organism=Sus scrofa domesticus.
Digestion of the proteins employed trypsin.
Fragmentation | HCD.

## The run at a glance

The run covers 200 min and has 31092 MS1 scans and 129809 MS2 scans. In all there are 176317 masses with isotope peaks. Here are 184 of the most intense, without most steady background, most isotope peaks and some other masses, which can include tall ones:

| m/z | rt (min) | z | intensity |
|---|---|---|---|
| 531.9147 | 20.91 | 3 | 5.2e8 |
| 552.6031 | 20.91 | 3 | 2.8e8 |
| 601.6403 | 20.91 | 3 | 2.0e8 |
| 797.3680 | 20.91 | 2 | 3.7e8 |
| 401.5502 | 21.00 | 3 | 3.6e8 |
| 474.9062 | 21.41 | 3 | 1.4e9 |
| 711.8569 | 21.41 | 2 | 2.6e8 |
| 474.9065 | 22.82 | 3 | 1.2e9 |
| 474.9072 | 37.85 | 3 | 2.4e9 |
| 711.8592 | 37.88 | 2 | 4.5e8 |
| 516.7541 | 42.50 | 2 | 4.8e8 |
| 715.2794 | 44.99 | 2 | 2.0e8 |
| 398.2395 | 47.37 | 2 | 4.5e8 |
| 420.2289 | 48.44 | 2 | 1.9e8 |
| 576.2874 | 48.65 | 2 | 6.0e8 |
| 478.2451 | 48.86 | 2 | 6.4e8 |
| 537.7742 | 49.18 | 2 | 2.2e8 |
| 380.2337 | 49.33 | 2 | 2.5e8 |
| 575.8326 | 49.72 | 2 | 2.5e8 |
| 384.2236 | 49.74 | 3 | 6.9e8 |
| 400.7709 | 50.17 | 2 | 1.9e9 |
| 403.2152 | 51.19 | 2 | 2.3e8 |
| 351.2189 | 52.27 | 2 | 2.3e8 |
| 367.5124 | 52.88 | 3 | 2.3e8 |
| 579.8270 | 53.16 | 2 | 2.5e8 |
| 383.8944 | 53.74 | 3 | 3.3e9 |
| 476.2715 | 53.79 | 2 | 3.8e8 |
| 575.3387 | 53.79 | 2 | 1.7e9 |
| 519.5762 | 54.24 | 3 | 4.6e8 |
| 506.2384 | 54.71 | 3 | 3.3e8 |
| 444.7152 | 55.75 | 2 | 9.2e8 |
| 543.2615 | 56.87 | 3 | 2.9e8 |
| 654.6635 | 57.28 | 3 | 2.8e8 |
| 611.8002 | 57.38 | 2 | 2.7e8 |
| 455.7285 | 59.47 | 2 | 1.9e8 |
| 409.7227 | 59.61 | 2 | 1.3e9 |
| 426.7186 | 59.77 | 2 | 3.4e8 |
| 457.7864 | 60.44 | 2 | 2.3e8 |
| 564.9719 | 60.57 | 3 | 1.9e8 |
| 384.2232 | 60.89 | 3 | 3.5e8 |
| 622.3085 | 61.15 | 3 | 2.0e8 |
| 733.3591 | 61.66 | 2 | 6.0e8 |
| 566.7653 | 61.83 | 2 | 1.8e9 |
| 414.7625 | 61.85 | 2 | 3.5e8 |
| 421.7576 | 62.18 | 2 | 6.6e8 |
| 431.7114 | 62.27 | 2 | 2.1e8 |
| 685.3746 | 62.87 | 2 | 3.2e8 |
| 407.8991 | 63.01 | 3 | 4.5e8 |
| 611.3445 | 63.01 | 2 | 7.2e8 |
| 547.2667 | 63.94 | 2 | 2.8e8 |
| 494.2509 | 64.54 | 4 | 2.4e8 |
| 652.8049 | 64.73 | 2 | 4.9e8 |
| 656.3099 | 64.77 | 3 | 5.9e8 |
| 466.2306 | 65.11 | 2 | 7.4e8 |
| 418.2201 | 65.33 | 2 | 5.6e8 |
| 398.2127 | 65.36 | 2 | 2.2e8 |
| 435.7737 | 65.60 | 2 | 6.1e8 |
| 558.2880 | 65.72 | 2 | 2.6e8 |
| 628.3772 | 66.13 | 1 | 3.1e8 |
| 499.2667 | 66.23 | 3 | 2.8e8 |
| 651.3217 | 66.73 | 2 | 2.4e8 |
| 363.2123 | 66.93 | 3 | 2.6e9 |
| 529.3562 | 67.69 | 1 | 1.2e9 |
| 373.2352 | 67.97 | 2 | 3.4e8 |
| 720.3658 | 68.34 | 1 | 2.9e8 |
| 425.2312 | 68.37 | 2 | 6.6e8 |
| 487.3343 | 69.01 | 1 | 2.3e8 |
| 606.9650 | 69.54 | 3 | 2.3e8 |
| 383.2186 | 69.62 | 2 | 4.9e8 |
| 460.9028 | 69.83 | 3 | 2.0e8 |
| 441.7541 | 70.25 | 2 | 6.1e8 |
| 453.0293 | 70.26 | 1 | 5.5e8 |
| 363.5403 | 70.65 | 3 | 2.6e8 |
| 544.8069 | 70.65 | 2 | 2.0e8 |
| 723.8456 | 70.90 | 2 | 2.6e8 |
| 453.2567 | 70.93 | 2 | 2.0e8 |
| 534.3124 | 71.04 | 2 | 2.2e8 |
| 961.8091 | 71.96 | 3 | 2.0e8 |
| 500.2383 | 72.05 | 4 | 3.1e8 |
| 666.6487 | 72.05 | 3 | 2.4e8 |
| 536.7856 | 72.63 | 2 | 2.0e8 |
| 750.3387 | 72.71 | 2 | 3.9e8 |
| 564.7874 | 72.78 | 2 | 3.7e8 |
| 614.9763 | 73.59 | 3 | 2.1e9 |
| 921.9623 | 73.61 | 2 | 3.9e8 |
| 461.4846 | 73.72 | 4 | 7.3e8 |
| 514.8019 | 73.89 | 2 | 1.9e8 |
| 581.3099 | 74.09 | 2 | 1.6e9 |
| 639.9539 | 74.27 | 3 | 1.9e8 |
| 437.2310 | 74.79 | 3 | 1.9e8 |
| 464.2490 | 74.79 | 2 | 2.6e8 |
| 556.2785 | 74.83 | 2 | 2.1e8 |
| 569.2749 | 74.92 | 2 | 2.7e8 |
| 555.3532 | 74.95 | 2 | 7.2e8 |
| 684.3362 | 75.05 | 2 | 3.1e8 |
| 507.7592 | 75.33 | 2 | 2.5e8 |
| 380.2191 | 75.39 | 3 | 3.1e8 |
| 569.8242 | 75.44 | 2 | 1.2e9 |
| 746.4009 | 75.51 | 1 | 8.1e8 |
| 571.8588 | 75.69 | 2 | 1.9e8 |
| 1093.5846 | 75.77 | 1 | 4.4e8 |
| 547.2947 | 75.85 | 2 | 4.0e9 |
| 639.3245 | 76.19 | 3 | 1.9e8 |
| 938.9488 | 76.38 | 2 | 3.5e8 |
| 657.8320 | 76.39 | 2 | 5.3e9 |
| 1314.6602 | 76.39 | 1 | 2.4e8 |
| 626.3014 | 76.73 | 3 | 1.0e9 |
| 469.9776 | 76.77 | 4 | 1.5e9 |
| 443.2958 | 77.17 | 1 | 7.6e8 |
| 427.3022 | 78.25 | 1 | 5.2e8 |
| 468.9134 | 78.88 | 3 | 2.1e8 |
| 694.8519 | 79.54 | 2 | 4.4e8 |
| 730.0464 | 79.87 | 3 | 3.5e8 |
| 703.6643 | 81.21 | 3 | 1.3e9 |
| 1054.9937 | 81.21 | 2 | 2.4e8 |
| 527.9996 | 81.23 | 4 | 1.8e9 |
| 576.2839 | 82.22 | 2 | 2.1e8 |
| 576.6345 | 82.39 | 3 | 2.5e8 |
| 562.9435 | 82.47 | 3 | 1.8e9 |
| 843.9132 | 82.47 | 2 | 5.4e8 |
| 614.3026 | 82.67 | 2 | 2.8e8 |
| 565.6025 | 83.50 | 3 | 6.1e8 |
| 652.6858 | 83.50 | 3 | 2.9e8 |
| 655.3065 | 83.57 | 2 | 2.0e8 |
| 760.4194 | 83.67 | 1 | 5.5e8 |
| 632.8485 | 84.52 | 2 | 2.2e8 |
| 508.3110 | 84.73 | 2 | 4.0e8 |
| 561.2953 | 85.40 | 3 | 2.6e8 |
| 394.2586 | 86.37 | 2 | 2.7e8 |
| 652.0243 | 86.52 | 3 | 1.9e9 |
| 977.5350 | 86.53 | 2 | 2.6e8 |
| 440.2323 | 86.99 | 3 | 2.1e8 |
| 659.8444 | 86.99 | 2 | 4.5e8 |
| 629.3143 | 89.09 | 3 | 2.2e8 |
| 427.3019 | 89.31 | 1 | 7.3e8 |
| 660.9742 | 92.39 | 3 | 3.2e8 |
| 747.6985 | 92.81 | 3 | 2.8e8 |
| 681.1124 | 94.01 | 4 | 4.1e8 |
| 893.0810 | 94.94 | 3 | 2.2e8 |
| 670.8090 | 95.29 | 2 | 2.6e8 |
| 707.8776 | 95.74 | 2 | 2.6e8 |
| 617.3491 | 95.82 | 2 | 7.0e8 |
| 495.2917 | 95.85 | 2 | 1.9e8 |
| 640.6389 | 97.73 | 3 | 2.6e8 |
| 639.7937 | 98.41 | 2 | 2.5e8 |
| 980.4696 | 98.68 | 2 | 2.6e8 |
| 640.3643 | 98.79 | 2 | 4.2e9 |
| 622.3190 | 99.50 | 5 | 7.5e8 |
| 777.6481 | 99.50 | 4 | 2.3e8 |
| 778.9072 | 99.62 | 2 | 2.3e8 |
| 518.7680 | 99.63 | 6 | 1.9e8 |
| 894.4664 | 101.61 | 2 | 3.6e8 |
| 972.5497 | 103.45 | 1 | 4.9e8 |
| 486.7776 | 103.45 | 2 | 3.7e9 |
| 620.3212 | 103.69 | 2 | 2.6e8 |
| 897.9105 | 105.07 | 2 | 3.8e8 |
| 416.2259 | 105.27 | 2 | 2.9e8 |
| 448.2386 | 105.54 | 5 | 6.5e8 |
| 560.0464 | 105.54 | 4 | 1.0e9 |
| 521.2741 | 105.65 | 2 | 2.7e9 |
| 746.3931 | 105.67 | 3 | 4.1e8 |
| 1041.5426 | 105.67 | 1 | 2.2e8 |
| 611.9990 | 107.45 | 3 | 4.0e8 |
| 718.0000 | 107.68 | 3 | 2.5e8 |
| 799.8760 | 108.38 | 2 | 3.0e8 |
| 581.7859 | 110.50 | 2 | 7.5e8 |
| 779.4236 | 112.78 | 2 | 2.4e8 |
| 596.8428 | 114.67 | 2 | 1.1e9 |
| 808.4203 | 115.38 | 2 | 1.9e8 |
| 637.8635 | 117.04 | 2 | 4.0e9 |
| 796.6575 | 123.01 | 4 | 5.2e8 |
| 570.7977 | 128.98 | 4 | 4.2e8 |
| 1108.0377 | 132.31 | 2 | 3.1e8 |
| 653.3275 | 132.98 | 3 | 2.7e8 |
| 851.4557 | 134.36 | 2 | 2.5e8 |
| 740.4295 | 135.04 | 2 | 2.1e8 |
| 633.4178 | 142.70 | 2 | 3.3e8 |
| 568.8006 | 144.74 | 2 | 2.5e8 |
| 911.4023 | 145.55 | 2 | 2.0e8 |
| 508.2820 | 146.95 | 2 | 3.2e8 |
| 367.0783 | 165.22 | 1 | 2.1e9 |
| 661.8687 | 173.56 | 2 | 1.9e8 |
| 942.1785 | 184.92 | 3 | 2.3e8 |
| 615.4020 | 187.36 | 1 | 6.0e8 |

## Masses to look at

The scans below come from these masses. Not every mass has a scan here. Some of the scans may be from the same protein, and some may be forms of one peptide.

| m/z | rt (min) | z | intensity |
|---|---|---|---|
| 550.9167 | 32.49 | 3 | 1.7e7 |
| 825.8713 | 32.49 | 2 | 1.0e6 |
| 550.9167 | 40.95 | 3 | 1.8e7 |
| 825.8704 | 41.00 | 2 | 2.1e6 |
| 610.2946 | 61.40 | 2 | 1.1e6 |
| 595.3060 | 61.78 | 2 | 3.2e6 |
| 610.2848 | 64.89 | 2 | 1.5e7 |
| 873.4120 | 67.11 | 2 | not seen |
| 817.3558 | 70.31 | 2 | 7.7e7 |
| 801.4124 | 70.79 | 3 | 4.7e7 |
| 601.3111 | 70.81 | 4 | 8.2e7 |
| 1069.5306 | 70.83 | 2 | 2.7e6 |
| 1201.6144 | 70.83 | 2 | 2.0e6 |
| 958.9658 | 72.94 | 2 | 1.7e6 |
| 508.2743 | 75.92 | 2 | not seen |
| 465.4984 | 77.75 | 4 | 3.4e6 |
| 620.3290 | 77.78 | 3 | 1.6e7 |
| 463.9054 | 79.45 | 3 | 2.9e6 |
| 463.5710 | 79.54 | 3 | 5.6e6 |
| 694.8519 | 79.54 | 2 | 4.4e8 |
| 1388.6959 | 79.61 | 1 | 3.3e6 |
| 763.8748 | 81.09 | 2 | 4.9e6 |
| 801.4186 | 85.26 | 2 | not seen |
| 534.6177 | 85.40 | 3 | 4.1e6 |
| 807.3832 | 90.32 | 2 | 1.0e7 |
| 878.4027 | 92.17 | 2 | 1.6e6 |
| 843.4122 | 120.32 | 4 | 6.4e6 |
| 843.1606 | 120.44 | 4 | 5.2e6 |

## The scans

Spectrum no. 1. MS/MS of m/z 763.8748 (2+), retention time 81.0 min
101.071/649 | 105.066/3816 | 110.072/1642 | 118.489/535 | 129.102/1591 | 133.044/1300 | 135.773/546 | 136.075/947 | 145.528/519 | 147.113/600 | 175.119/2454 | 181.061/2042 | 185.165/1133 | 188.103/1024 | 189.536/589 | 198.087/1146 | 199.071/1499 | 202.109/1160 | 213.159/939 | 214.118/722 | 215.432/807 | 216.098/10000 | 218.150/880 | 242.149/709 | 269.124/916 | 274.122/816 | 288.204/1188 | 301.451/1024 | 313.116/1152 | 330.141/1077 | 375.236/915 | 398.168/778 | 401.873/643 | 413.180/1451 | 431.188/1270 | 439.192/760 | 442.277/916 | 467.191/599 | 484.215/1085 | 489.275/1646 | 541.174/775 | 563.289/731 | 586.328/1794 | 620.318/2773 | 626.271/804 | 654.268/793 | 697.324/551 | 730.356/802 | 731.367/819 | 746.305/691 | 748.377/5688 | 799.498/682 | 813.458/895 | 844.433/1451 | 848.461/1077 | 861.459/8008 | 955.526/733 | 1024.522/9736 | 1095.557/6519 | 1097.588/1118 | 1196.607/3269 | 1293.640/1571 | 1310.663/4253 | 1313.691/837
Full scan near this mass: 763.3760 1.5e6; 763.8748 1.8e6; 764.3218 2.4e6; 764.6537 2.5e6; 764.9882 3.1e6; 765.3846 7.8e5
What each peak is: 175.119 -> y1; 288.204 -> y2; 375.236 -> y3; 489.275 -> y4; 620.318 -> y5; 748.377 -> y6; 861.459 -> y7; 1024.522 -> y8; 1095.557 -> y9; 1196.607 -> y10; 1310.663 -> y11; 844.433 -> y7-NH3; 1293.640 -> y11-NH3; 199.071 -> b2-H2O; 313.116 -> b3-H2O; 188.103 -> int. NT-CO; 198.087 -> int. NT-H2O; 216.098 -> int. NT; 242.149 -> int. LQ; 101.071 -> imm(Q); 136.075 -> imm(Y)
Putative peptide: SENTAYLQMNSLR
Confidence in the match: 0.90

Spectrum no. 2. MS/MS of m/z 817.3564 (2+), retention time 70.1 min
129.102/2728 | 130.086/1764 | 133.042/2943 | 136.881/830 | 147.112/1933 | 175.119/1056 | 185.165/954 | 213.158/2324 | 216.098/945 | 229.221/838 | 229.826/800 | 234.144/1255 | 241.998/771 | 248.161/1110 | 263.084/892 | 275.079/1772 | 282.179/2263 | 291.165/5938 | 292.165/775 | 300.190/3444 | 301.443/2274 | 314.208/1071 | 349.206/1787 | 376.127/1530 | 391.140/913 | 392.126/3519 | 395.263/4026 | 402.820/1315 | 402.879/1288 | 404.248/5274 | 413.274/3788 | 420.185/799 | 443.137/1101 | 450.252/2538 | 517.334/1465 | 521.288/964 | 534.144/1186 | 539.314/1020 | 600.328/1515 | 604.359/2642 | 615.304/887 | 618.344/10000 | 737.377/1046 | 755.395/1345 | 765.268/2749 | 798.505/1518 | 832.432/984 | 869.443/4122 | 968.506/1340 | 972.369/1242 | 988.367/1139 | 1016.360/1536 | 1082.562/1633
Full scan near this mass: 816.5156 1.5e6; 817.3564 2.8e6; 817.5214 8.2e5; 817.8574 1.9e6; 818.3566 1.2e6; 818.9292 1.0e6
What each peak is: 147.112 -> y1; 248.161 -> y2; 349.206 -> y3; 450.252 -> y4; 521.288 -> y5; 618.344 -> y6; 755.395 -> y7; 869.443 -> y8; 968.506 -> y9; 1082.562 -> y10; 392.126 -> b3; 765.268 -> b6; 1016.360 -> b8; 129.102 -> y1-H2O; 130.086 -> y1-NH3; 600.328 -> y6-H2O; 737.377 -> y7-H2O; 534.144 -> b4-H2O; 263.084 -> a2; 988.367 -> a8; 376.127 -> int. TC(cam)N; 133.042 -> imm(C(cam))
Putative peptide: C(pyrocam)FTC(cam)NVNHPATTTK
Confidence in the match: 0.70

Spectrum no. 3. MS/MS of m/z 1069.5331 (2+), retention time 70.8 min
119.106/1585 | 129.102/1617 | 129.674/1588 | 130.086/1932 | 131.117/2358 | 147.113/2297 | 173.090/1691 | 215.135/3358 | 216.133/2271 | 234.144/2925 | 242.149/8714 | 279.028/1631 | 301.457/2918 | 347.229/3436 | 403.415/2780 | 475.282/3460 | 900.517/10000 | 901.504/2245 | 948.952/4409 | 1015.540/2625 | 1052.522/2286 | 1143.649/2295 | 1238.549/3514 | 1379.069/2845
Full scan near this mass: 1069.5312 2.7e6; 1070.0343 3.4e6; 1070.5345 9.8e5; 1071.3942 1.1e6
What each peak is: 147.113 -> y1; 234.144 -> y2; 347.229 -> y3; 475.282 -> y4; 900.517 -> y8; 1015.540 -> y9; 1143.649 -> y10; 948.952 -> y17++; 242.149 -> b2; 1238.549 -> b11; 129.102 -> y1-H2O; 130.086 -> y1-NH3; 216.133 -> y2-H2O; 173.090 -> int. TA
Putative peptide: LQTASDESYKDPTNIQLSK
Confidence in the match: 0.90

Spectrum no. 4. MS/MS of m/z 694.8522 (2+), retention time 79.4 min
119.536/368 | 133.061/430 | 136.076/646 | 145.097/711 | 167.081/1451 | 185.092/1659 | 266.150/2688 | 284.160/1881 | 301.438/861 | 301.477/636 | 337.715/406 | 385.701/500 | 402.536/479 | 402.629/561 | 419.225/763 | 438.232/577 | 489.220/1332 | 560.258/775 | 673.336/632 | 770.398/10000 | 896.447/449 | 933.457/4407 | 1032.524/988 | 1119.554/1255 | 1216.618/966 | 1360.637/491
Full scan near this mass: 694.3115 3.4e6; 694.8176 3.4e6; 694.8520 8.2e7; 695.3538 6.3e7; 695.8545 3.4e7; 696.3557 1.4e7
What each peak is: 489.220 -> y4; 560.258 -> y5; 673.336 -> y6; 770.398 -> y7; 385.701 -> y7++; 933.457 -> y8; 1032.524 -> y9; 1119.554 -> y10; 1216.618 -> y11; 438.232 -> b5-H2O; 145.097 -> a2; 167.081 -> int. PS-H2O; 185.092 -> int. PS; 266.150 -> int. PSV-H2O; 284.160 -> int. PSV; 136.076 -> imm(Y)
Putative peptide: TAPSVYPLAPC(cam)GR
Confidence in the match: 0.99

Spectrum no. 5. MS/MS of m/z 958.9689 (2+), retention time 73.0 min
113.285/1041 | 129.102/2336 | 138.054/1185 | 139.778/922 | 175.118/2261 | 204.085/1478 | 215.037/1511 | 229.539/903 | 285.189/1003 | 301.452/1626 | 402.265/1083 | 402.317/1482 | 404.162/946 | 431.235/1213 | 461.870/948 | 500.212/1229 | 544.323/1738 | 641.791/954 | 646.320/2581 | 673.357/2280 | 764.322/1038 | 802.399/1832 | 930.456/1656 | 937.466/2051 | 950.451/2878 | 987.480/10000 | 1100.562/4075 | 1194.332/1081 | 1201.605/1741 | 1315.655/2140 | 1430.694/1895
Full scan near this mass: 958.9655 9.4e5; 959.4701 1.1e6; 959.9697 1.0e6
What each peak is: 175.118 -> y1; 431.235 -> y3; 544.323 -> y4; 673.357 -> y5; 802.399 -> y6; 1100.562 -> y9; 1201.605 -> y10; 1315.655 -> y11; 1430.694 -> y12; 285.189 -> b2; 930.456 -> b8; 987.480 -> b9; 950.451 -> prec-NH3++
Putative peptide: (carb)-KLSDDNTIGQEEIQQR
Confidence in the match: 0.85

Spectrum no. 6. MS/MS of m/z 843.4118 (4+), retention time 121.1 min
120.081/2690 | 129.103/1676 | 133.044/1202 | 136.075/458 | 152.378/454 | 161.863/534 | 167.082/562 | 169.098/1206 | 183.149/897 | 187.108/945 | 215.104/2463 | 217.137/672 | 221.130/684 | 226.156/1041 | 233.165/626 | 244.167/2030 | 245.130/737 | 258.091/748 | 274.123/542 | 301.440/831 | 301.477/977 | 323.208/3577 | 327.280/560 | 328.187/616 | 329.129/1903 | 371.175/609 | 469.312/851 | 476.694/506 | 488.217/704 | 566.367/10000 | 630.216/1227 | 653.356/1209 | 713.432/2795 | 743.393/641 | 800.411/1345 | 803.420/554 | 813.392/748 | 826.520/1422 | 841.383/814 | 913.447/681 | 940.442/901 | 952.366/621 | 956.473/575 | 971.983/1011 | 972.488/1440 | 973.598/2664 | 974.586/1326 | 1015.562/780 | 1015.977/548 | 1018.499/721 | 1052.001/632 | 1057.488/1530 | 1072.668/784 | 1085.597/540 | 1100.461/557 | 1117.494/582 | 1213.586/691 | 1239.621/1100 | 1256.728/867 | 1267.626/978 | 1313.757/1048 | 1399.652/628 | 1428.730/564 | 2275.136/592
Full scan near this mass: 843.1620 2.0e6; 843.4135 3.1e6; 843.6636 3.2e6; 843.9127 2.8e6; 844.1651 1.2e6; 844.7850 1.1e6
What each peak is: 244.167 -> y2; 469.312 -> y4; 566.367 -> y5; 713.432 -> y6; 826.520 -> y7; 973.598 -> y8; 1072.668 -> y9; 1256.728 -> y11; 1313.757 -> y12; 971.983 -> y18++; 1052.001 -> y19++; 215.104 -> b2; 328.187 -> b3; 488.217 -> b4; 800.411 -> b7; 1057.488 -> b9; 1267.626 -> b11; 129.103 -> y1-H2O; 226.156 -> y2-H2O; 187.108 -> a2; 169.098 -> int. PA; 245.130 -> int. FP; 258.091 -> int. PC(cam); 274.123 -> int. LC(cam); 323.208 -> int. PPK; 329.129 -> int. C(cam)PA; 371.175 -> int. C(cam)PI; 630.216 -> int. PAC(cam)EGN(deam); 120.081 -> imm(F); 133.044 -> imm(C(cam)); 972.488 -> y18++ isotope
Putative peptide: VDLC(cam)VGRPC(cam)PIC(cam)PAC(cam)EGN(deam)GPSVFIFPPKPK selected as M+1
Confidence in the match: 0.90

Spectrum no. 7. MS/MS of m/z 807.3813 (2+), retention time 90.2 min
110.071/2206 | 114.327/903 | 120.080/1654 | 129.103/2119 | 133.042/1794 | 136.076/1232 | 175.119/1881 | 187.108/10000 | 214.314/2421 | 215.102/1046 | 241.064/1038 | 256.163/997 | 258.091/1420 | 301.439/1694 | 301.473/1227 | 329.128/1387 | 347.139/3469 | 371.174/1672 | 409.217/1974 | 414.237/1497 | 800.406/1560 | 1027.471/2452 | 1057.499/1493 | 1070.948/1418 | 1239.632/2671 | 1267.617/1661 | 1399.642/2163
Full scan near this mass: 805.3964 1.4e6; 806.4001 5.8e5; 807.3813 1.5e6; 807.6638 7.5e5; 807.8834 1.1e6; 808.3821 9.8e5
What each peak is: 187.108 -> y2; 347.139 -> y3; 1027.471 -> y9; 1399.642 -> y12; 215.102 -> b2; 800.406 -> b7; 1057.499 -> b9; 1267.617 -> b11; 329.128 -> y3-H2O; 1239.632 -> a11; 258.091 -> int. PC(cam); 371.174 -> int. C(cam)PI; 133.042 -> imm(C(cam))
Putative peptide: VDLC(cam)VGRPC(cam)PIC(cam)PA
Confidence in the match: 0.90

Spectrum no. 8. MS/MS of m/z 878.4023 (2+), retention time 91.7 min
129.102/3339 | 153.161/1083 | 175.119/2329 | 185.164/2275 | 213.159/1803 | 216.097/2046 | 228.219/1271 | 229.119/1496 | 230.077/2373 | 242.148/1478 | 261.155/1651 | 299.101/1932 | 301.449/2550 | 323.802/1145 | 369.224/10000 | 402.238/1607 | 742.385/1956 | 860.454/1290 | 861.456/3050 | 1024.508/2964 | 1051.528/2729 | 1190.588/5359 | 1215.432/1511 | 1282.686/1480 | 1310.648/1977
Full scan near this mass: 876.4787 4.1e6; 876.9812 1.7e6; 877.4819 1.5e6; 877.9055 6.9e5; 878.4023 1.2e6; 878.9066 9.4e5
Relative to scan 1, the neutral mass is about 229.05 Da heavier. Recurring here: scan 1's y1, y7, y8 and y11.
What each peak is: 175.119 -> y1; 861.456 -> y7; 1024.508 -> y8; 1310.648 -> y11; 230.077 -> b2; 299.101 -> b3-H2O
Putative peptide: DNSENTAYLQMNSLR
Confidence in the match: 0.90

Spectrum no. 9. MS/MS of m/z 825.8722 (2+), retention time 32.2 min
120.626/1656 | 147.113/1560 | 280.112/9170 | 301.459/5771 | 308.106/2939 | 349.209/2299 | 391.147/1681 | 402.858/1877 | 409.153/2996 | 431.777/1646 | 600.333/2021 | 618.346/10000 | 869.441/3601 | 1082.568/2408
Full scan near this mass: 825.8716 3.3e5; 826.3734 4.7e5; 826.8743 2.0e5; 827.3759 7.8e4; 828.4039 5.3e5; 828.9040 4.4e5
What each peak is: 147.113 -> y1; 349.209 -> y3; 618.346 -> y6; 869.441 -> y8; 1082.568 -> y10; 308.106 -> b2; 409.153 -> b3; 600.333 -> y6-H2O; 391.147 -> b3-H2O; 280.112 -> a2
Putative peptide: C(cam)FTC(cam)NVNHPATTTK
Confidence in the match: 0.99

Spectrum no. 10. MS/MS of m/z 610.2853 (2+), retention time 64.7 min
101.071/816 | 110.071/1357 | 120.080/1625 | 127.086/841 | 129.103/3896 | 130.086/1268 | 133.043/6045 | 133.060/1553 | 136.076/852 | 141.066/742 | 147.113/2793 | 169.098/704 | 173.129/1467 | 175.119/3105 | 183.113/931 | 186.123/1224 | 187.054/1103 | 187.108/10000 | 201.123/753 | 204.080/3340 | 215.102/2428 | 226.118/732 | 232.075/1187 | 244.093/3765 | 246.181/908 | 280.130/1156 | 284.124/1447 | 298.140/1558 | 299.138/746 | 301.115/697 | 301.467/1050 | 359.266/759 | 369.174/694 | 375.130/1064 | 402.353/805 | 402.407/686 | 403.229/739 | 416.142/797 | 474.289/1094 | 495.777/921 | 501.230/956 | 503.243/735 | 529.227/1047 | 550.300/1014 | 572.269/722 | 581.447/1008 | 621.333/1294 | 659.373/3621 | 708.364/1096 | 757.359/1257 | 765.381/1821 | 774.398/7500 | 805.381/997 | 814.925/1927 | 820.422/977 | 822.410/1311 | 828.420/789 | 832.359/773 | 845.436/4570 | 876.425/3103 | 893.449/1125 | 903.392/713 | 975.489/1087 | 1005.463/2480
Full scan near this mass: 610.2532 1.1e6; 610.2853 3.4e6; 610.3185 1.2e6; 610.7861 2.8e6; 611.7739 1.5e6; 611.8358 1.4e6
What each peak is: 147.113 -> y1; 246.181 -> y2; 359.266 -> y3; 474.289 -> y4; 659.373 -> y6; 774.398 -> y7; 845.436 -> y8; 1005.463 -> y9; 503.243 -> y9++; 215.102 -> b2; 375.130 -> b3; 129.103 -> y1-H2O; 130.086 -> y1-NH3; 757.359 -> y7-NH3; 828.420 -> y8-NH3; 187.108 -> a2; 244.093 -> int. AN(deam)G; 301.115 -> int. N(deam)GQ; 416.142 -> int. N(deam)GQD; 101.071 -> imm(Q); 133.043 -> imm(C(cam))
Putative peptide: DVC(cam)AN(deam)GQDLVK
Confidence in the match: 0.99

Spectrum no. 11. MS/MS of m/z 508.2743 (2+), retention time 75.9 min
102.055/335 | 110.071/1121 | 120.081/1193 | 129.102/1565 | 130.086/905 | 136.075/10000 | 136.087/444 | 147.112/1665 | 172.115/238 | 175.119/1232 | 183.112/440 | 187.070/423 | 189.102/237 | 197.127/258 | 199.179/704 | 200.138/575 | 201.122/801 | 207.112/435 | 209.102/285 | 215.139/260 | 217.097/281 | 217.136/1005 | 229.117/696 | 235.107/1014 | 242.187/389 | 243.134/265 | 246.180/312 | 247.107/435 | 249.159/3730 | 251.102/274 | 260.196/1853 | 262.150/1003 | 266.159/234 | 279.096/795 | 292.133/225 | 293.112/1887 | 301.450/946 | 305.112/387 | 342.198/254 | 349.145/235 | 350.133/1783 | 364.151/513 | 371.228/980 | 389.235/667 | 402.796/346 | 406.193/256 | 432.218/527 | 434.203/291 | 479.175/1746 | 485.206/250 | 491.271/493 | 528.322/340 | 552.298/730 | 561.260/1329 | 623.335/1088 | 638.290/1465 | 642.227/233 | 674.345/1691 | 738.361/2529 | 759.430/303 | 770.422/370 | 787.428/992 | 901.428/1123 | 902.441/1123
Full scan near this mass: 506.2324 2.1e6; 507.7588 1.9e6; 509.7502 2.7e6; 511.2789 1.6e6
What each peak is: 175.119 -> y1; 432.218 -> y3; 561.260 -> y4; 674.345 -> y5; 787.428 -> y6; 229.117 -> b2; 342.198 -> b3; 201.122 -> a2; 102.055 -> imm(E)
Putative peptide: LDILEQER
Confidence in the match: 0.90

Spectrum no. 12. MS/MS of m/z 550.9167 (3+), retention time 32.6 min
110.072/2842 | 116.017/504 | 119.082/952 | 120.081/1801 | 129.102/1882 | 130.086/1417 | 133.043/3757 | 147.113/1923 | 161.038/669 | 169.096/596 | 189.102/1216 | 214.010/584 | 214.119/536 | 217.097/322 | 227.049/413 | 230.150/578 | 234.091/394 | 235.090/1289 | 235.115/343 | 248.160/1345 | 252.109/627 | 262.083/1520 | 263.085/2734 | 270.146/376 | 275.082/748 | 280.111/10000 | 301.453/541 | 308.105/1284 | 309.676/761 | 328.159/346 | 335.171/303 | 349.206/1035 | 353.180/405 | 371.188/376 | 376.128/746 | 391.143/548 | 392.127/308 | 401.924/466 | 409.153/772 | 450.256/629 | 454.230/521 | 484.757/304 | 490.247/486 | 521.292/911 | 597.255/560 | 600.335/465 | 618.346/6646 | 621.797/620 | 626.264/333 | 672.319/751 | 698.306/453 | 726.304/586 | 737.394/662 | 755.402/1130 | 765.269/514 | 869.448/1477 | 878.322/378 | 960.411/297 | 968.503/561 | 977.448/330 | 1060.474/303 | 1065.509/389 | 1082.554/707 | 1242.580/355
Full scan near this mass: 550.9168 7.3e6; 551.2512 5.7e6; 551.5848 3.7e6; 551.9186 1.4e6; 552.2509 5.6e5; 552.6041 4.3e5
The same neutral mass as scan 9, in a different charge state and at about the same time. Shared peaks include scan 9's b2, b3, y1, y3, y6, y8 and y10.
What each peak is: 147.113 -> y1; 248.160 -> y2; 349.206 -> y3; 450.256 -> y4; 521.292 -> y5; 618.346 -> y6; 309.676 -> y6++; 755.402 -> y7; 869.448 -> y8; 968.503 -> y9; 484.757 -> y9++; 1082.554 -> y10; 1242.580 -> y11; 621.797 -> y11++; 672.319 -> y12++; 308.105 -> b2; 409.153 -> b3; 129.102 -> y1-H2O; 130.086 -> y1-NH3; 230.150 -> y2-H2O; 600.335 -> y6-H2O; 737.394 -> y7-H2O; 391.143 -> b3-H2O; 765.269 -> b6-NH3; 878.322 -> b7-H2O; 133.043 -> a1; 280.111 -> a2; 169.096 -> int. PA; 214.119 -> int. NV; 234.091 -> int. TC(cam)-CO; 252.109 -> int. NH; 262.083 -> int. TC(cam); 270.146 -> int. PAT; 275.082 -> int. C(cam)N; 328.159 -> int. NVN; 371.188 -> int. PATT; 376.128 -> int. TC(cam)N; 110.072 -> imm(H); 120.081 -> imm(F)
Putative peptide: C(cam)FTC(cam)NVNHPATTTK
Confidence in the match: 0.99

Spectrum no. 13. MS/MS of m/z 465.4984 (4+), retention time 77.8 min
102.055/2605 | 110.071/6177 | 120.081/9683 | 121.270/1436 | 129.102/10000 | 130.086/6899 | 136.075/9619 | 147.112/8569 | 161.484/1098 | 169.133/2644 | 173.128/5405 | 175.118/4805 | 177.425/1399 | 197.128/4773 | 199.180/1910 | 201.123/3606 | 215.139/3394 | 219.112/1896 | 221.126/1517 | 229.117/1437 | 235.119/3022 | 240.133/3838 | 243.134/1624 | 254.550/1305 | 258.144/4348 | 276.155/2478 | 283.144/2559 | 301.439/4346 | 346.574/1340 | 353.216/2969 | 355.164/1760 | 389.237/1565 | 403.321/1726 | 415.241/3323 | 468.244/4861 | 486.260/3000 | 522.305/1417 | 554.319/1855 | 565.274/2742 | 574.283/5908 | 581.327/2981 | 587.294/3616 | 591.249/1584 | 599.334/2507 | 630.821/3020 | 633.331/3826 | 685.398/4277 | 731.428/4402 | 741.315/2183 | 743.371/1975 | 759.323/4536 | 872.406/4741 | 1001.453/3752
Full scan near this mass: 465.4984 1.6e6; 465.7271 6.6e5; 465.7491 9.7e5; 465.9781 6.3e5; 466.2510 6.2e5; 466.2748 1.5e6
What each peak is: 147.112 -> y1; 276.155 -> y2; 389.237 -> y3; 574.283 -> y9++; 630.821 -> y10++; 258.144 -> b2; 486.260 -> b4; 599.334 -> b5; 129.102 -> y1-H2O; 130.086 -> y1-NH3; 587.294 -> y5-H2O; 565.274 -> y9-H2O++; 240.133 -> b2-H2O; 353.216 -> b3-H2O; 468.244 -> b4-H2O; 235.119 -> b4-NH3++; 581.327 -> b5-H2O; 102.055 -> a1
Putative peptide: EKLDILEQERTDLEK
Confidence in the match: 0.99

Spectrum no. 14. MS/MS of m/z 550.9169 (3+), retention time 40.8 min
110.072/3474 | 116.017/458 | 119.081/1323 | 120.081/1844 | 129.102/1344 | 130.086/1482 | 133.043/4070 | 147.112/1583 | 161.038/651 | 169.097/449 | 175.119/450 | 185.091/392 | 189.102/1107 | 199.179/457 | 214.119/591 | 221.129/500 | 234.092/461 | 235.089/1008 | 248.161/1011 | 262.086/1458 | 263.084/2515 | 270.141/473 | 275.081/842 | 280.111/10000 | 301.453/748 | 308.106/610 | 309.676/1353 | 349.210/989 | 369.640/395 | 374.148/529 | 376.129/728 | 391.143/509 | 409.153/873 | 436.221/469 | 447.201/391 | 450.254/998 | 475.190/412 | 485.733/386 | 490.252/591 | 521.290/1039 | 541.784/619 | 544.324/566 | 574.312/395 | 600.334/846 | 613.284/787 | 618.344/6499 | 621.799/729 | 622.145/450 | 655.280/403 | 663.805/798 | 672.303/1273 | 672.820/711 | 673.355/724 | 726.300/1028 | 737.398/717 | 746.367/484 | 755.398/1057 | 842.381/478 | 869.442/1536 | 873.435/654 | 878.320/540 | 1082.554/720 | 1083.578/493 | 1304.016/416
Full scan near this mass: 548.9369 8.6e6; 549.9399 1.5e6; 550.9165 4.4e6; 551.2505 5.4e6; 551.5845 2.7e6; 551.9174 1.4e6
Same precursor as scan 12, but 8 min later. Recurring here: scan 12's y4, y5, y6, y6++, y7, y8, y10 and y11++.
What each peak is: 147.112 -> y1; 248.161 -> y2; 349.210 -> y3; 450.254 -> y4; 521.290 -> y5; 618.344 -> y6; 309.676 -> y6++; 755.398 -> y7; 869.442 -> y8; 1082.554 -> y10; 541.784 -> y10++; 621.799 -> y11++; 308.106 -> b2; 409.153 -> b3; 129.102 -> y1-H2O; 130.086 -> y1-NH3; 600.334 -> y6-H2O; 737.398 -> y7-H2O; 613.284 -> y11-NH3++; 663.805 -> y12-NH3++; 391.143 -> b3-H2O; 878.320 -> b7-H2O; 133.043 -> a1; 280.111 -> a2; 169.097 -> int. PA; 214.119 -> int. NV; 234.092 -> int. TC(cam)-CO; 262.086 -> int. TC(cam); 275.081 -> int. C(cam)N; 374.148 -> int. C(cam)NV; 376.129 -> int. TC(cam)N; 110.072 -> imm(H); 120.081 -> imm(F)
Putative peptide: C(cam)FTC(cam)NVNHPATTTK
Confidence in the match: 0.99

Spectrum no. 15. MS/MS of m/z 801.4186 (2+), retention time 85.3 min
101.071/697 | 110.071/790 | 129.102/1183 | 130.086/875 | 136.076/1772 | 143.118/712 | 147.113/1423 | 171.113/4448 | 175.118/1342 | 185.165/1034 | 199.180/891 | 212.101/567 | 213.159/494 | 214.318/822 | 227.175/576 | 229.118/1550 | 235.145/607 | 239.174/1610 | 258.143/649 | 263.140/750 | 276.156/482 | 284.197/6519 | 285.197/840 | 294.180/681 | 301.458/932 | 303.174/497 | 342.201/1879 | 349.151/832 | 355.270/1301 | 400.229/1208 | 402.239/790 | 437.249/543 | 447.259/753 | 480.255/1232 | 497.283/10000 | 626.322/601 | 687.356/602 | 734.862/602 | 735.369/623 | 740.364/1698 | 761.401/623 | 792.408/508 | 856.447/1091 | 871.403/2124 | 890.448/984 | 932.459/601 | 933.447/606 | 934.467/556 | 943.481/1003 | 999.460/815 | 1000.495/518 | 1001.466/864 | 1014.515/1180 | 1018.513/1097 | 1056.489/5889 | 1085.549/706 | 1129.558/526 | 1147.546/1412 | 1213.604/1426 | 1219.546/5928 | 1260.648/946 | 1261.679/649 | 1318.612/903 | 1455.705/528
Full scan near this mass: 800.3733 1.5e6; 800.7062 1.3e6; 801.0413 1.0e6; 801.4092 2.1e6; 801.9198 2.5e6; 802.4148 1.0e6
Against scan 13, the neutral mass is about 257.14 Da lighter. The peaks in common include scan 13's y1 and y2. Shifted by that mass: that scan's b4 to 229.118 (b2 here), b5 to 342.201 (b3 here).
What each peak is: 147.113 -> y1; 276.156 -> y2; 761.401 -> y6; 890.448 -> y7; 1018.513 -> y8; 1147.546 -> y9; 1260.648 -> y10; 687.356 -> y11++; 229.118 -> b2; 342.201 -> b3; 1213.604 -> b10; 1455.705 -> b12; 129.102 -> y1-H2O; 130.086 -> y1-NH3; 258.143 -> y2-H2O; 1000.495 -> y8-H2O; 1129.558 -> y9-H2O; 792.408 -> prec-H2O++; 101.071 -> imm(Q)
Putative peptide: LDILEQERTDLEK
Confidence in the match: 0.99
Looks chimeric with: VALVYGQMNEPPGAR [z=2] - 171.113 -> b2; 175.118 -> y1; 284.197 -> b3; 303.174 -> y3; 400.229 -> y4; 497.283 -> y5; 626.322 -> y6; 740.364 -> y7; 871.403 -> y8; 999.460 -> y9; 1056.489 -> y10; 1219.546 -> y11; 1318.612 -> y12

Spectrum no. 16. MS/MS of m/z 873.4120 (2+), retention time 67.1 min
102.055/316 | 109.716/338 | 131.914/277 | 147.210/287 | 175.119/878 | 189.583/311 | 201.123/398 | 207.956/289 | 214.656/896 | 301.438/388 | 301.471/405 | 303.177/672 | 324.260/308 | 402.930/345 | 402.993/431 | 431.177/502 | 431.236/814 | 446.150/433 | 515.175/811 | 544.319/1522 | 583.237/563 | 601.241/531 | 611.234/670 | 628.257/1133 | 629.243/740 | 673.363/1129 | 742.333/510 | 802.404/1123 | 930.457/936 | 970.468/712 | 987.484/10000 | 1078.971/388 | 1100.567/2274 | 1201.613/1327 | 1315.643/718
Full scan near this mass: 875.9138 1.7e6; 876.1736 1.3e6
Against scan 5, this peptide measures about 171.11 Da lighter. The peaks in common include scan 5's y1, y3, y4, y5, y6, y9 and y10.
What each peak is: 175.119 -> y1; 303.177 -> y2; 431.236 -> y3; 544.319 -> y4; 673.363 -> y5; 802.404 -> y6; 930.457 -> y7; 987.484 -> y8; 1100.567 -> y9; 1201.613 -> y10; 201.123 -> b2; 431.177 -> b4; 628.257 -> b6-H2O; 629.243 -> b6-NH3; 446.150 -> int. DDNT; 102.055 -> imm(E)
Putative peptide: LSDDNTIGQEEIQQR
Confidence in the match: 0.90

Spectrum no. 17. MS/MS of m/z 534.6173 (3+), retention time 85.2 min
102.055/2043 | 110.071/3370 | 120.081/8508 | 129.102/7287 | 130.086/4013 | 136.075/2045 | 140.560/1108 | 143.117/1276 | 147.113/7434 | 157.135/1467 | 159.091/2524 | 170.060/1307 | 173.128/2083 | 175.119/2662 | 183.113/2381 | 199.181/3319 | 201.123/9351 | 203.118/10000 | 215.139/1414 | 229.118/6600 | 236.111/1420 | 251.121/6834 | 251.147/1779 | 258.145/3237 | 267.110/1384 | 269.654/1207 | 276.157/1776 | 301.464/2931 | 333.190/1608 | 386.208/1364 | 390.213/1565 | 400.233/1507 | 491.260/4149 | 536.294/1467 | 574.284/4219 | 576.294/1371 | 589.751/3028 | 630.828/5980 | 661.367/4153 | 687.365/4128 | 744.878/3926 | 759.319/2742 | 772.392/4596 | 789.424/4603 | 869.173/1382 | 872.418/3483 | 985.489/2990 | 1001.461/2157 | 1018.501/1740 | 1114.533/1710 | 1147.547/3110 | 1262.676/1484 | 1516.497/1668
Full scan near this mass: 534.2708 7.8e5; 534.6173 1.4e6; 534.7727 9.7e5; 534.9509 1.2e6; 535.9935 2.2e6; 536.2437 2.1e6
Same neutral mass as scan 15, in a different charge state and at about the same time. The peaks in common include scan 15's b2, y1, y2, y8, y9 and y11++.
What each peak is: 147.113 -> y1; 276.157 -> y2; 1018.501 -> y8; 1147.547 -> y9; 574.284 -> y9++; 630.828 -> y10++; 687.365 -> y11++; 744.878 -> y12++; 229.118 -> b2; 129.102 -> y1-H2O; 130.086 -> y1-NH3; 258.145 -> y2-H2O; 201.123 -> a2; 102.055 -> imm(E)
Putative peptide: LDILEQERTDLEK
Confidence in the match: 0.99
Looks chimeric with: FMQAVTGWK [z=2] - 333.190 -> y2; 390.213 -> y3; 491.260 -> y4; 661.367 -> y6; 789.424 -> y7

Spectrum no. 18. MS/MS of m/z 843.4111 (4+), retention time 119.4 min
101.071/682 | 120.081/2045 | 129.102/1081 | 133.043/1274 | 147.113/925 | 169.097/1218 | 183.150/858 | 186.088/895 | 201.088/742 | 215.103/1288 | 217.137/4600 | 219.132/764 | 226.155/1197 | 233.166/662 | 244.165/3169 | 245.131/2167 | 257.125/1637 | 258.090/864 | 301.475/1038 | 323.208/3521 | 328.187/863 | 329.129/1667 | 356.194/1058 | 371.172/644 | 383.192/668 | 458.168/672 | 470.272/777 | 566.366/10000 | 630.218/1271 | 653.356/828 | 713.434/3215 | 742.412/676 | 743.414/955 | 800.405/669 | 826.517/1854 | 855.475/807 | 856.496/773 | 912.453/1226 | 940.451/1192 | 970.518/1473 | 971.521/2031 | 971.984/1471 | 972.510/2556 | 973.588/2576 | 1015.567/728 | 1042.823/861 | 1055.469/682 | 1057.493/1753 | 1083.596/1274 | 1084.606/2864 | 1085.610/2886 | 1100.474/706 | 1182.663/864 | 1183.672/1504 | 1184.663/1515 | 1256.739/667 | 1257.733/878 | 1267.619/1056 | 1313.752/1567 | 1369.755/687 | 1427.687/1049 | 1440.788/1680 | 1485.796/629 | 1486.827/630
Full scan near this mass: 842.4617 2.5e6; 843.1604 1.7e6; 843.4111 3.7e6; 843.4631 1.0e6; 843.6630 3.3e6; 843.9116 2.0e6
What each peak is: 147.113 -> y1; 244.165 -> y2; 566.366 -> y5; 713.434 -> y6; 826.517 -> y7; 973.588 -> y8; 1256.739 -> y11; 1313.752 -> y12; 1485.796 -> y14; 743.414 -> y14++; 971.984 -> y18++; 215.103 -> b2; 328.187 -> b3; 800.405 -> b7; 1057.493 -> b9; 1267.619 -> b11; 1042.823 -> b28+++; 129.102 -> y1-H2O; 226.155 -> y2-H2O; 323.208 -> int. PPK; 329.129 -> int. C(cam)PA; 371.172 -> int. C(cam)PI; 458.168 -> int. PAC(cam)E; 470.272 -> int. FPPK; 630.218 -> int. PAC(cam)EGN(deam); 120.081 -> imm(F); 133.043 -> imm(C(cam)); 1257.733 -> y11 isotope
Putative peptide: VDLC(cam)VGRPC(cam)PIC(cam)PAC(cam)EGN(deam)GPSVFIFPPKPK selected as M+1
Confidence in the match: 0.90

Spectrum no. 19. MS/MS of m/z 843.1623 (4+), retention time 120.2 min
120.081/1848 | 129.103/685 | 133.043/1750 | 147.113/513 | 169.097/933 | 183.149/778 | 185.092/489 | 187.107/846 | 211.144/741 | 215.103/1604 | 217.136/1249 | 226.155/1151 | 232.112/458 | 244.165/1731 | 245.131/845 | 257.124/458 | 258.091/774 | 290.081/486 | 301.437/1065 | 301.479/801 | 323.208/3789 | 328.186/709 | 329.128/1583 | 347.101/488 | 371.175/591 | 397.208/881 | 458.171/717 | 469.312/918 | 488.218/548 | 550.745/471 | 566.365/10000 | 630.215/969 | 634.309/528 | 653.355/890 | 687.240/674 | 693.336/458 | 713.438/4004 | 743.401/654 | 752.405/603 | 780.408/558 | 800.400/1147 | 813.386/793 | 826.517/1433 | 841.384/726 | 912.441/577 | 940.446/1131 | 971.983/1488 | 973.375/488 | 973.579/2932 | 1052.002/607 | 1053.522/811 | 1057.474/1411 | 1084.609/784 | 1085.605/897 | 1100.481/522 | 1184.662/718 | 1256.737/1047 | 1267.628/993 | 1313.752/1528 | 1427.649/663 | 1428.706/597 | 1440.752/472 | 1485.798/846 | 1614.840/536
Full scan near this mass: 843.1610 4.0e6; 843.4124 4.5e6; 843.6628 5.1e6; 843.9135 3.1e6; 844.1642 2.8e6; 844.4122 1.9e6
Against scan 7, the neutral mass is about 1755.87 Da heavier. Recurring here: that scan's b2, b7 and b11.
What each peak is: 147.113 -> y1; 244.165 -> y2; 469.312 -> y4; 566.365 -> y5; 713.438 -> y6; 826.517 -> y7; 973.579 -> y8; 1256.737 -> y11; 1313.752 -> y12; 1485.798 -> y14; 743.401 -> y14++; 1614.840 -> y15; 971.983 -> y18++; 1052.002 -> y19++; 215.103 -> b2; 328.186 -> b3; 488.218 -> b4; 800.400 -> b7; 1057.474 -> b9; 1267.628 -> b11; 634.309 -> b11++; 1427.649 -> b12; 129.103 -> y1-H2O; 226.155 -> y2-H2O; 187.107 -> a2; 169.097 -> int. PA; 183.149 -> int. PI-CO; 185.092 -> int. PS; 211.144 -> int. PI; 258.091 -> int. PC(cam); 290.081 -> int. C(cam)E; 323.208 -> int. PPK; 329.128 -> int. C(cam)PA; 347.101 -> int. C(cam)EG; 371.175 -> int. C(cam)PI; 458.171 -> int. PAC(cam)E; 630.215 -> int. PAC(cam)EGN(deam); 120.081 -> imm(F); 133.043 -> imm(C(cam))
Putative peptide: VDLC(cam)VGRPC(cam)PIC(cam)PAC(cam)EGN(deam)GPSVFIFPPKPK
Confidence in the match: 0.95

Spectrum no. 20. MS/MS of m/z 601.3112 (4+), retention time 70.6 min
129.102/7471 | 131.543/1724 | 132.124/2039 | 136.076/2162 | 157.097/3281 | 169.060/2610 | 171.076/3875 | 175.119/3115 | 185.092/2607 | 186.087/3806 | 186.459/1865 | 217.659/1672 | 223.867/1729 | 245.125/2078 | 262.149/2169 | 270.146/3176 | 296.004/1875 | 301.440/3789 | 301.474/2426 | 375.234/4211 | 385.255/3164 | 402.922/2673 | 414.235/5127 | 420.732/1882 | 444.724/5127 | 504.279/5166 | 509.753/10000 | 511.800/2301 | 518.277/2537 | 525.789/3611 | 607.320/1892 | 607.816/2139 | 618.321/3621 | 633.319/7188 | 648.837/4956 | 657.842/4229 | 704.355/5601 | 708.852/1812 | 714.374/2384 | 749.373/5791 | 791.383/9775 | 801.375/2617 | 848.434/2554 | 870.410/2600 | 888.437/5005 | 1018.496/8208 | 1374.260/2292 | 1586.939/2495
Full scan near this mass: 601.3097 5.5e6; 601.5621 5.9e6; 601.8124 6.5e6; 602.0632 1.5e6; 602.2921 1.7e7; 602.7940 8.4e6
What each peak is: 175.119 -> y1; 262.149 -> y2; 375.234 -> y3; 504.279 -> y4; 633.319 -> y5; 704.355 -> y6; 791.383 -> y7; 888.437 -> y8; 444.724 -> y8++; 525.789 -> b10++; 607.320 -> b11++; 657.842 -> b12++; 714.374 -> b13++; 245.125 -> y2-NH3; 648.837 -> b12-H2O++; 136.076 -> imm(Y)
Putative peptide: AKGPSREPQVYTLSPSAEELSR
Confidence in the match: 0.98

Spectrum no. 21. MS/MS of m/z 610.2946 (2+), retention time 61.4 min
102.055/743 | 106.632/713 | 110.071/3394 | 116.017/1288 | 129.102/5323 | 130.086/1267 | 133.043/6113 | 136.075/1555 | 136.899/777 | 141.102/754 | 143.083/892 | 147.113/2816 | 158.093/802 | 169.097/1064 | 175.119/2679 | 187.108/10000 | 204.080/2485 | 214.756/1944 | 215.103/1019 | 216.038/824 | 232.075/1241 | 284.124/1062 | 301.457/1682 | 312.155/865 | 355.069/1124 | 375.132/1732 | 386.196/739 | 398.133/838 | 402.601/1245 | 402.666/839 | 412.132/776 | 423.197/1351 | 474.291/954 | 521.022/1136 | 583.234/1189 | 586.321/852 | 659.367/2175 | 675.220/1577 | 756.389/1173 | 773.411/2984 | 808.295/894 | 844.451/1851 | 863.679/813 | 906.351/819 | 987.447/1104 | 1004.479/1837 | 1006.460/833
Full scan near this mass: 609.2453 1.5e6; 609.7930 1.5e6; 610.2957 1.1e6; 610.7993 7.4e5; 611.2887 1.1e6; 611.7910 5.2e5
What each peak is: 147.113 -> y1; 474.291 -> y4; 659.367 -> y6; 773.411 -> y7; 844.451 -> y8; 1004.479 -> y9; 215.103 -> b2; 375.132 -> b3; 129.102 -> y1-H2O; 130.086 -> y1-NH3; 756.389 -> y7-NH3; 987.447 -> y9-NH3; 187.108 -> a2; 133.043 -> imm(C(cam))
Putative peptide: DVC(cam)ANGQDLVK selected as M+1
Confidence in the match: 0.99

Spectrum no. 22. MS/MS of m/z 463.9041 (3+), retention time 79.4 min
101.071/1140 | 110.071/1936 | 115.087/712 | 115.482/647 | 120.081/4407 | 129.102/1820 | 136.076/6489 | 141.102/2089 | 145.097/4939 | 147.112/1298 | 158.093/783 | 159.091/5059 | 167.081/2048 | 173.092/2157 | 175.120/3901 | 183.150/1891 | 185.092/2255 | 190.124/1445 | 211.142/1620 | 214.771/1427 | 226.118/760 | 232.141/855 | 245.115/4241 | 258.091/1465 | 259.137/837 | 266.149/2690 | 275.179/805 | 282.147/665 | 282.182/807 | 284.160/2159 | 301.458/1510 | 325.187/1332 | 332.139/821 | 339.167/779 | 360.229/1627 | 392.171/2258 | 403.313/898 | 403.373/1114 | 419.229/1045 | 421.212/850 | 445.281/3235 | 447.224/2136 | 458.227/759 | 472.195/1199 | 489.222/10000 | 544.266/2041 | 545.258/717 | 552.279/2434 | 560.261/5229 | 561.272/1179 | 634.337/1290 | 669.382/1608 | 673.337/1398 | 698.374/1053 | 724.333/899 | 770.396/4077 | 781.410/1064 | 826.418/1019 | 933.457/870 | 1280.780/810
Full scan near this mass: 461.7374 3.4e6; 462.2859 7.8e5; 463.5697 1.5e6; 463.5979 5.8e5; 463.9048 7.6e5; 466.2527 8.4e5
What each peak is: 175.120 -> y1; 232.141 -> y2; 392.171 -> y3; 489.222 -> y4; 245.115 -> y4++; 560.261 -> y5; 673.337 -> y6; 770.396 -> y7; 933.457 -> y8; 173.092 -> b2; 158.093 -> y1-NH3; 472.195 -> y4-NH3; 339.167 -> b4-H2O; 145.097 -> a2; 167.081 -> int. PS-H2O; 183.150 -> int. PL-CO; 185.092 -> int. PS; 211.142 -> int. PL; 258.091 -> int. PC(cam); 266.149 -> int. PSV-H2O; 282.182 -> int. PLA; 284.160 -> int. PSV; 447.224 -> int. PSVY; 136.076 -> imm(Y)
Putative peptide: TAPSVYPLAPC(cam)GR selected as M+1
Confidence in the match: 0.99

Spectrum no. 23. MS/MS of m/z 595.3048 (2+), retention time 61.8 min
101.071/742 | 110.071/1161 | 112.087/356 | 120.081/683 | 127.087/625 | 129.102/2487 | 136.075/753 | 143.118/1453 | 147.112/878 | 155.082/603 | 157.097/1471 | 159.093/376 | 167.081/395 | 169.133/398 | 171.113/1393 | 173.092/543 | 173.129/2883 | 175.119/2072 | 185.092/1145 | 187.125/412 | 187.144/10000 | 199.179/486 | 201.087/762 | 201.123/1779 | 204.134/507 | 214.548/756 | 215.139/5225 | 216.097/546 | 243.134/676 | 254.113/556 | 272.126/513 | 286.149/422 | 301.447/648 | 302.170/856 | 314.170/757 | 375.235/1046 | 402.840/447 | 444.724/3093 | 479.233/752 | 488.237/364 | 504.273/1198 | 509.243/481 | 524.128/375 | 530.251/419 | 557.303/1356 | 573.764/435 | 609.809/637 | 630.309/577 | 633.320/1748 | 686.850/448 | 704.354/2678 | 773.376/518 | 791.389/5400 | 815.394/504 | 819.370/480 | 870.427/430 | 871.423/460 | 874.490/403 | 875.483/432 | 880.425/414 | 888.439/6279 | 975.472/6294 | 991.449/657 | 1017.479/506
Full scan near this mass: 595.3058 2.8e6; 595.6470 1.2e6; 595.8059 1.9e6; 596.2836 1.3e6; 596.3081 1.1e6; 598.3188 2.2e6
Relative to scan 20, this peptide measures about 1212.62 Da lighter. Shared peaks include scan 20's y1, y3, y4, y5, y6, y7, y8 and y8++.
What each peak is: 175.119 -> y1; 375.235 -> y3; 504.273 -> y4; 633.320 -> y5; 704.354 -> y6; 791.389 -> y7; 888.439 -> y8; 444.724 -> y8++; 975.472 -> y9; 488.237 -> y9++; 215.139 -> b2; 302.170 -> b3; 773.376 -> y7-H2O; 870.427 -> y8-H2O; 871.423 -> y8-NH3; 479.233 -> y9-H2O++; 187.144 -> a2; 157.097 -> int. SP-CO; 167.081 -> int. SP-H2O; 173.092 -> int. AE-CO; 173.129 -> int. LS-CO; 185.092 -> int. SP; 201.087 -> int. AE; 201.123 -> int. LS; 243.134 -> int. EL; 254.113 -> int. SPS-H2O; 272.126 -> int. SPS; 112.087 -> imm(R-NH3)
Putative peptide: TLSPSAEELSR
Confidence in the match: 0.99

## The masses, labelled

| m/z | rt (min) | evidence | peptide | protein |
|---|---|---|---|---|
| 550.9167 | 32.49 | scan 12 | C(cam)FTC(cam)NVNHPATTTK | IGHG |
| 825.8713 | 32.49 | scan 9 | C(cam)FTC(cam)NVNHPATTTK | IGHG |
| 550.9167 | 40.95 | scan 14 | C(cam)FTC(cam)NVNHPATTTK | IGHG |
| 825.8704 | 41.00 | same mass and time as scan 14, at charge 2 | C(cam)FTC(cam)NVNHPATTTK | IGHG |
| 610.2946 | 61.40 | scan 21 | DVC(cam)ANGQDLVK selected as M+1 | Spectrin alpha chain, non-erythrocytic 1 (A0A480S3X8) |
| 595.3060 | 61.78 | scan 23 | TLSPSAEELSR | IGHG |
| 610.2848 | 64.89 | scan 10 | DVC(cam)AN(deam)GQDLVK | Spectrin alpha chain, non-erythrocytic 1 (A0A480S3X8) |
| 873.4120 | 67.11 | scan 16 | LSDDNTIGQEEIQQR | Spectrin alpha chain, non-erythrocytic 1 (A0A480S3X8) |
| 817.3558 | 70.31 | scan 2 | C(pyrocam)FTC(cam)NVNHPATTTK (uncertain) | IGHG, if the peptide is right |
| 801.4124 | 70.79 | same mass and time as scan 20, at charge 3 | AKGPSREPQVYTLSPSAEELSR | IGHG |
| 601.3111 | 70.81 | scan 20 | AKGPSREPQVYTLSPSAEELSR | IGHG |
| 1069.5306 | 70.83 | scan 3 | LQTASDESYKDPTNIQLSK | Spectrin alpha chain, non-erythrocytic 1 (A0A480S3X8) |
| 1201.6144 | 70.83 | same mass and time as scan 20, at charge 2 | AKGPSREPQVYTLSPSAEELSR | IGHG |
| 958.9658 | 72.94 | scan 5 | (carb)-KLSDDNTIGQEEIQQR | Spectrin alpha chain, non-erythrocytic 1 (A0A480S3X8) |
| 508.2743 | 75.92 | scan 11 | LDILEQER | Spectrin alpha chain, non-erythrocytic 1 (A0A480S3X8) |
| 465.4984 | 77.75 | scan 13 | EKLDILEQERTDLEK | Spectrin alpha chain, non-erythrocytic 1 (A0A480S3X8) |
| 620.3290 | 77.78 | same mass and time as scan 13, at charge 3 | EKLDILEQERTDLEK | Spectrin alpha chain, non-erythrocytic 1 (A0A480S3X8) |
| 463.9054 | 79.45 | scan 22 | TAPSVYPLAPC(cam)GR selected as M+1 | IGHG |
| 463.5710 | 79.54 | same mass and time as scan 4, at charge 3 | TAPSVYPLAPC(cam)GR | IGHG |
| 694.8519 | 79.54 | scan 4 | TAPSVYPLAPC(cam)GR | IGHG |
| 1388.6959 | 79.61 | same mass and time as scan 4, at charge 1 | TAPSVYPLAPC(cam)GR | IGHG |
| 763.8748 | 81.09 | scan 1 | SENTAYLQMNSLR | IGHG |
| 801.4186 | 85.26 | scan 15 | LDILEQERTDLEK | Spectrin alpha chain, non-erythrocytic 1 (A0A480S3X8) |
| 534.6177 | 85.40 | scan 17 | LDILEQERTDLEK | Spectrin alpha chain, non-erythrocytic 1 (A0A480S3X8) |
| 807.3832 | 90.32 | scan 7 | VDLC(cam)VGRPC(cam)PIC(cam)PA | IGHG |
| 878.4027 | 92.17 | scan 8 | DNSENTAYLQMNSLR | IGHG |
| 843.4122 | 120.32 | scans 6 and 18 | VDLC(cam)VGRPC(cam)PIC(cam)PAC(cam)EGN(deam)GPSVFIFPPKPK selected as M+1 | IGHG |
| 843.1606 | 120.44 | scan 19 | VDLC(cam)VGRPC(cam)PIC(cam)PAC(cam)EGN(deam)GPSVFIFPPKPK | IGHG |

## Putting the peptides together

- Scans 1, 4, 6, 7, 8, 9, 12, 14, 18, 19, 20, 22 and 23: 8 peptides of IgG heavy chain (IGHG, L8B180). These scans cover residues 92-106, 144-156, 220-263 and 354-375 of its 464 residues. Scan 2 may belong here too.
- Scans 3, 5, 10, 11, 13, 15, 16, 17 and 21: 7 peptides of Spectrin alpha chain, non-erythrocytic 1 (A0A480S3X8). These scans cover residues 1398-1412, 1551-1569, 1814-1829 and 1913-1923 of its 2457 residues.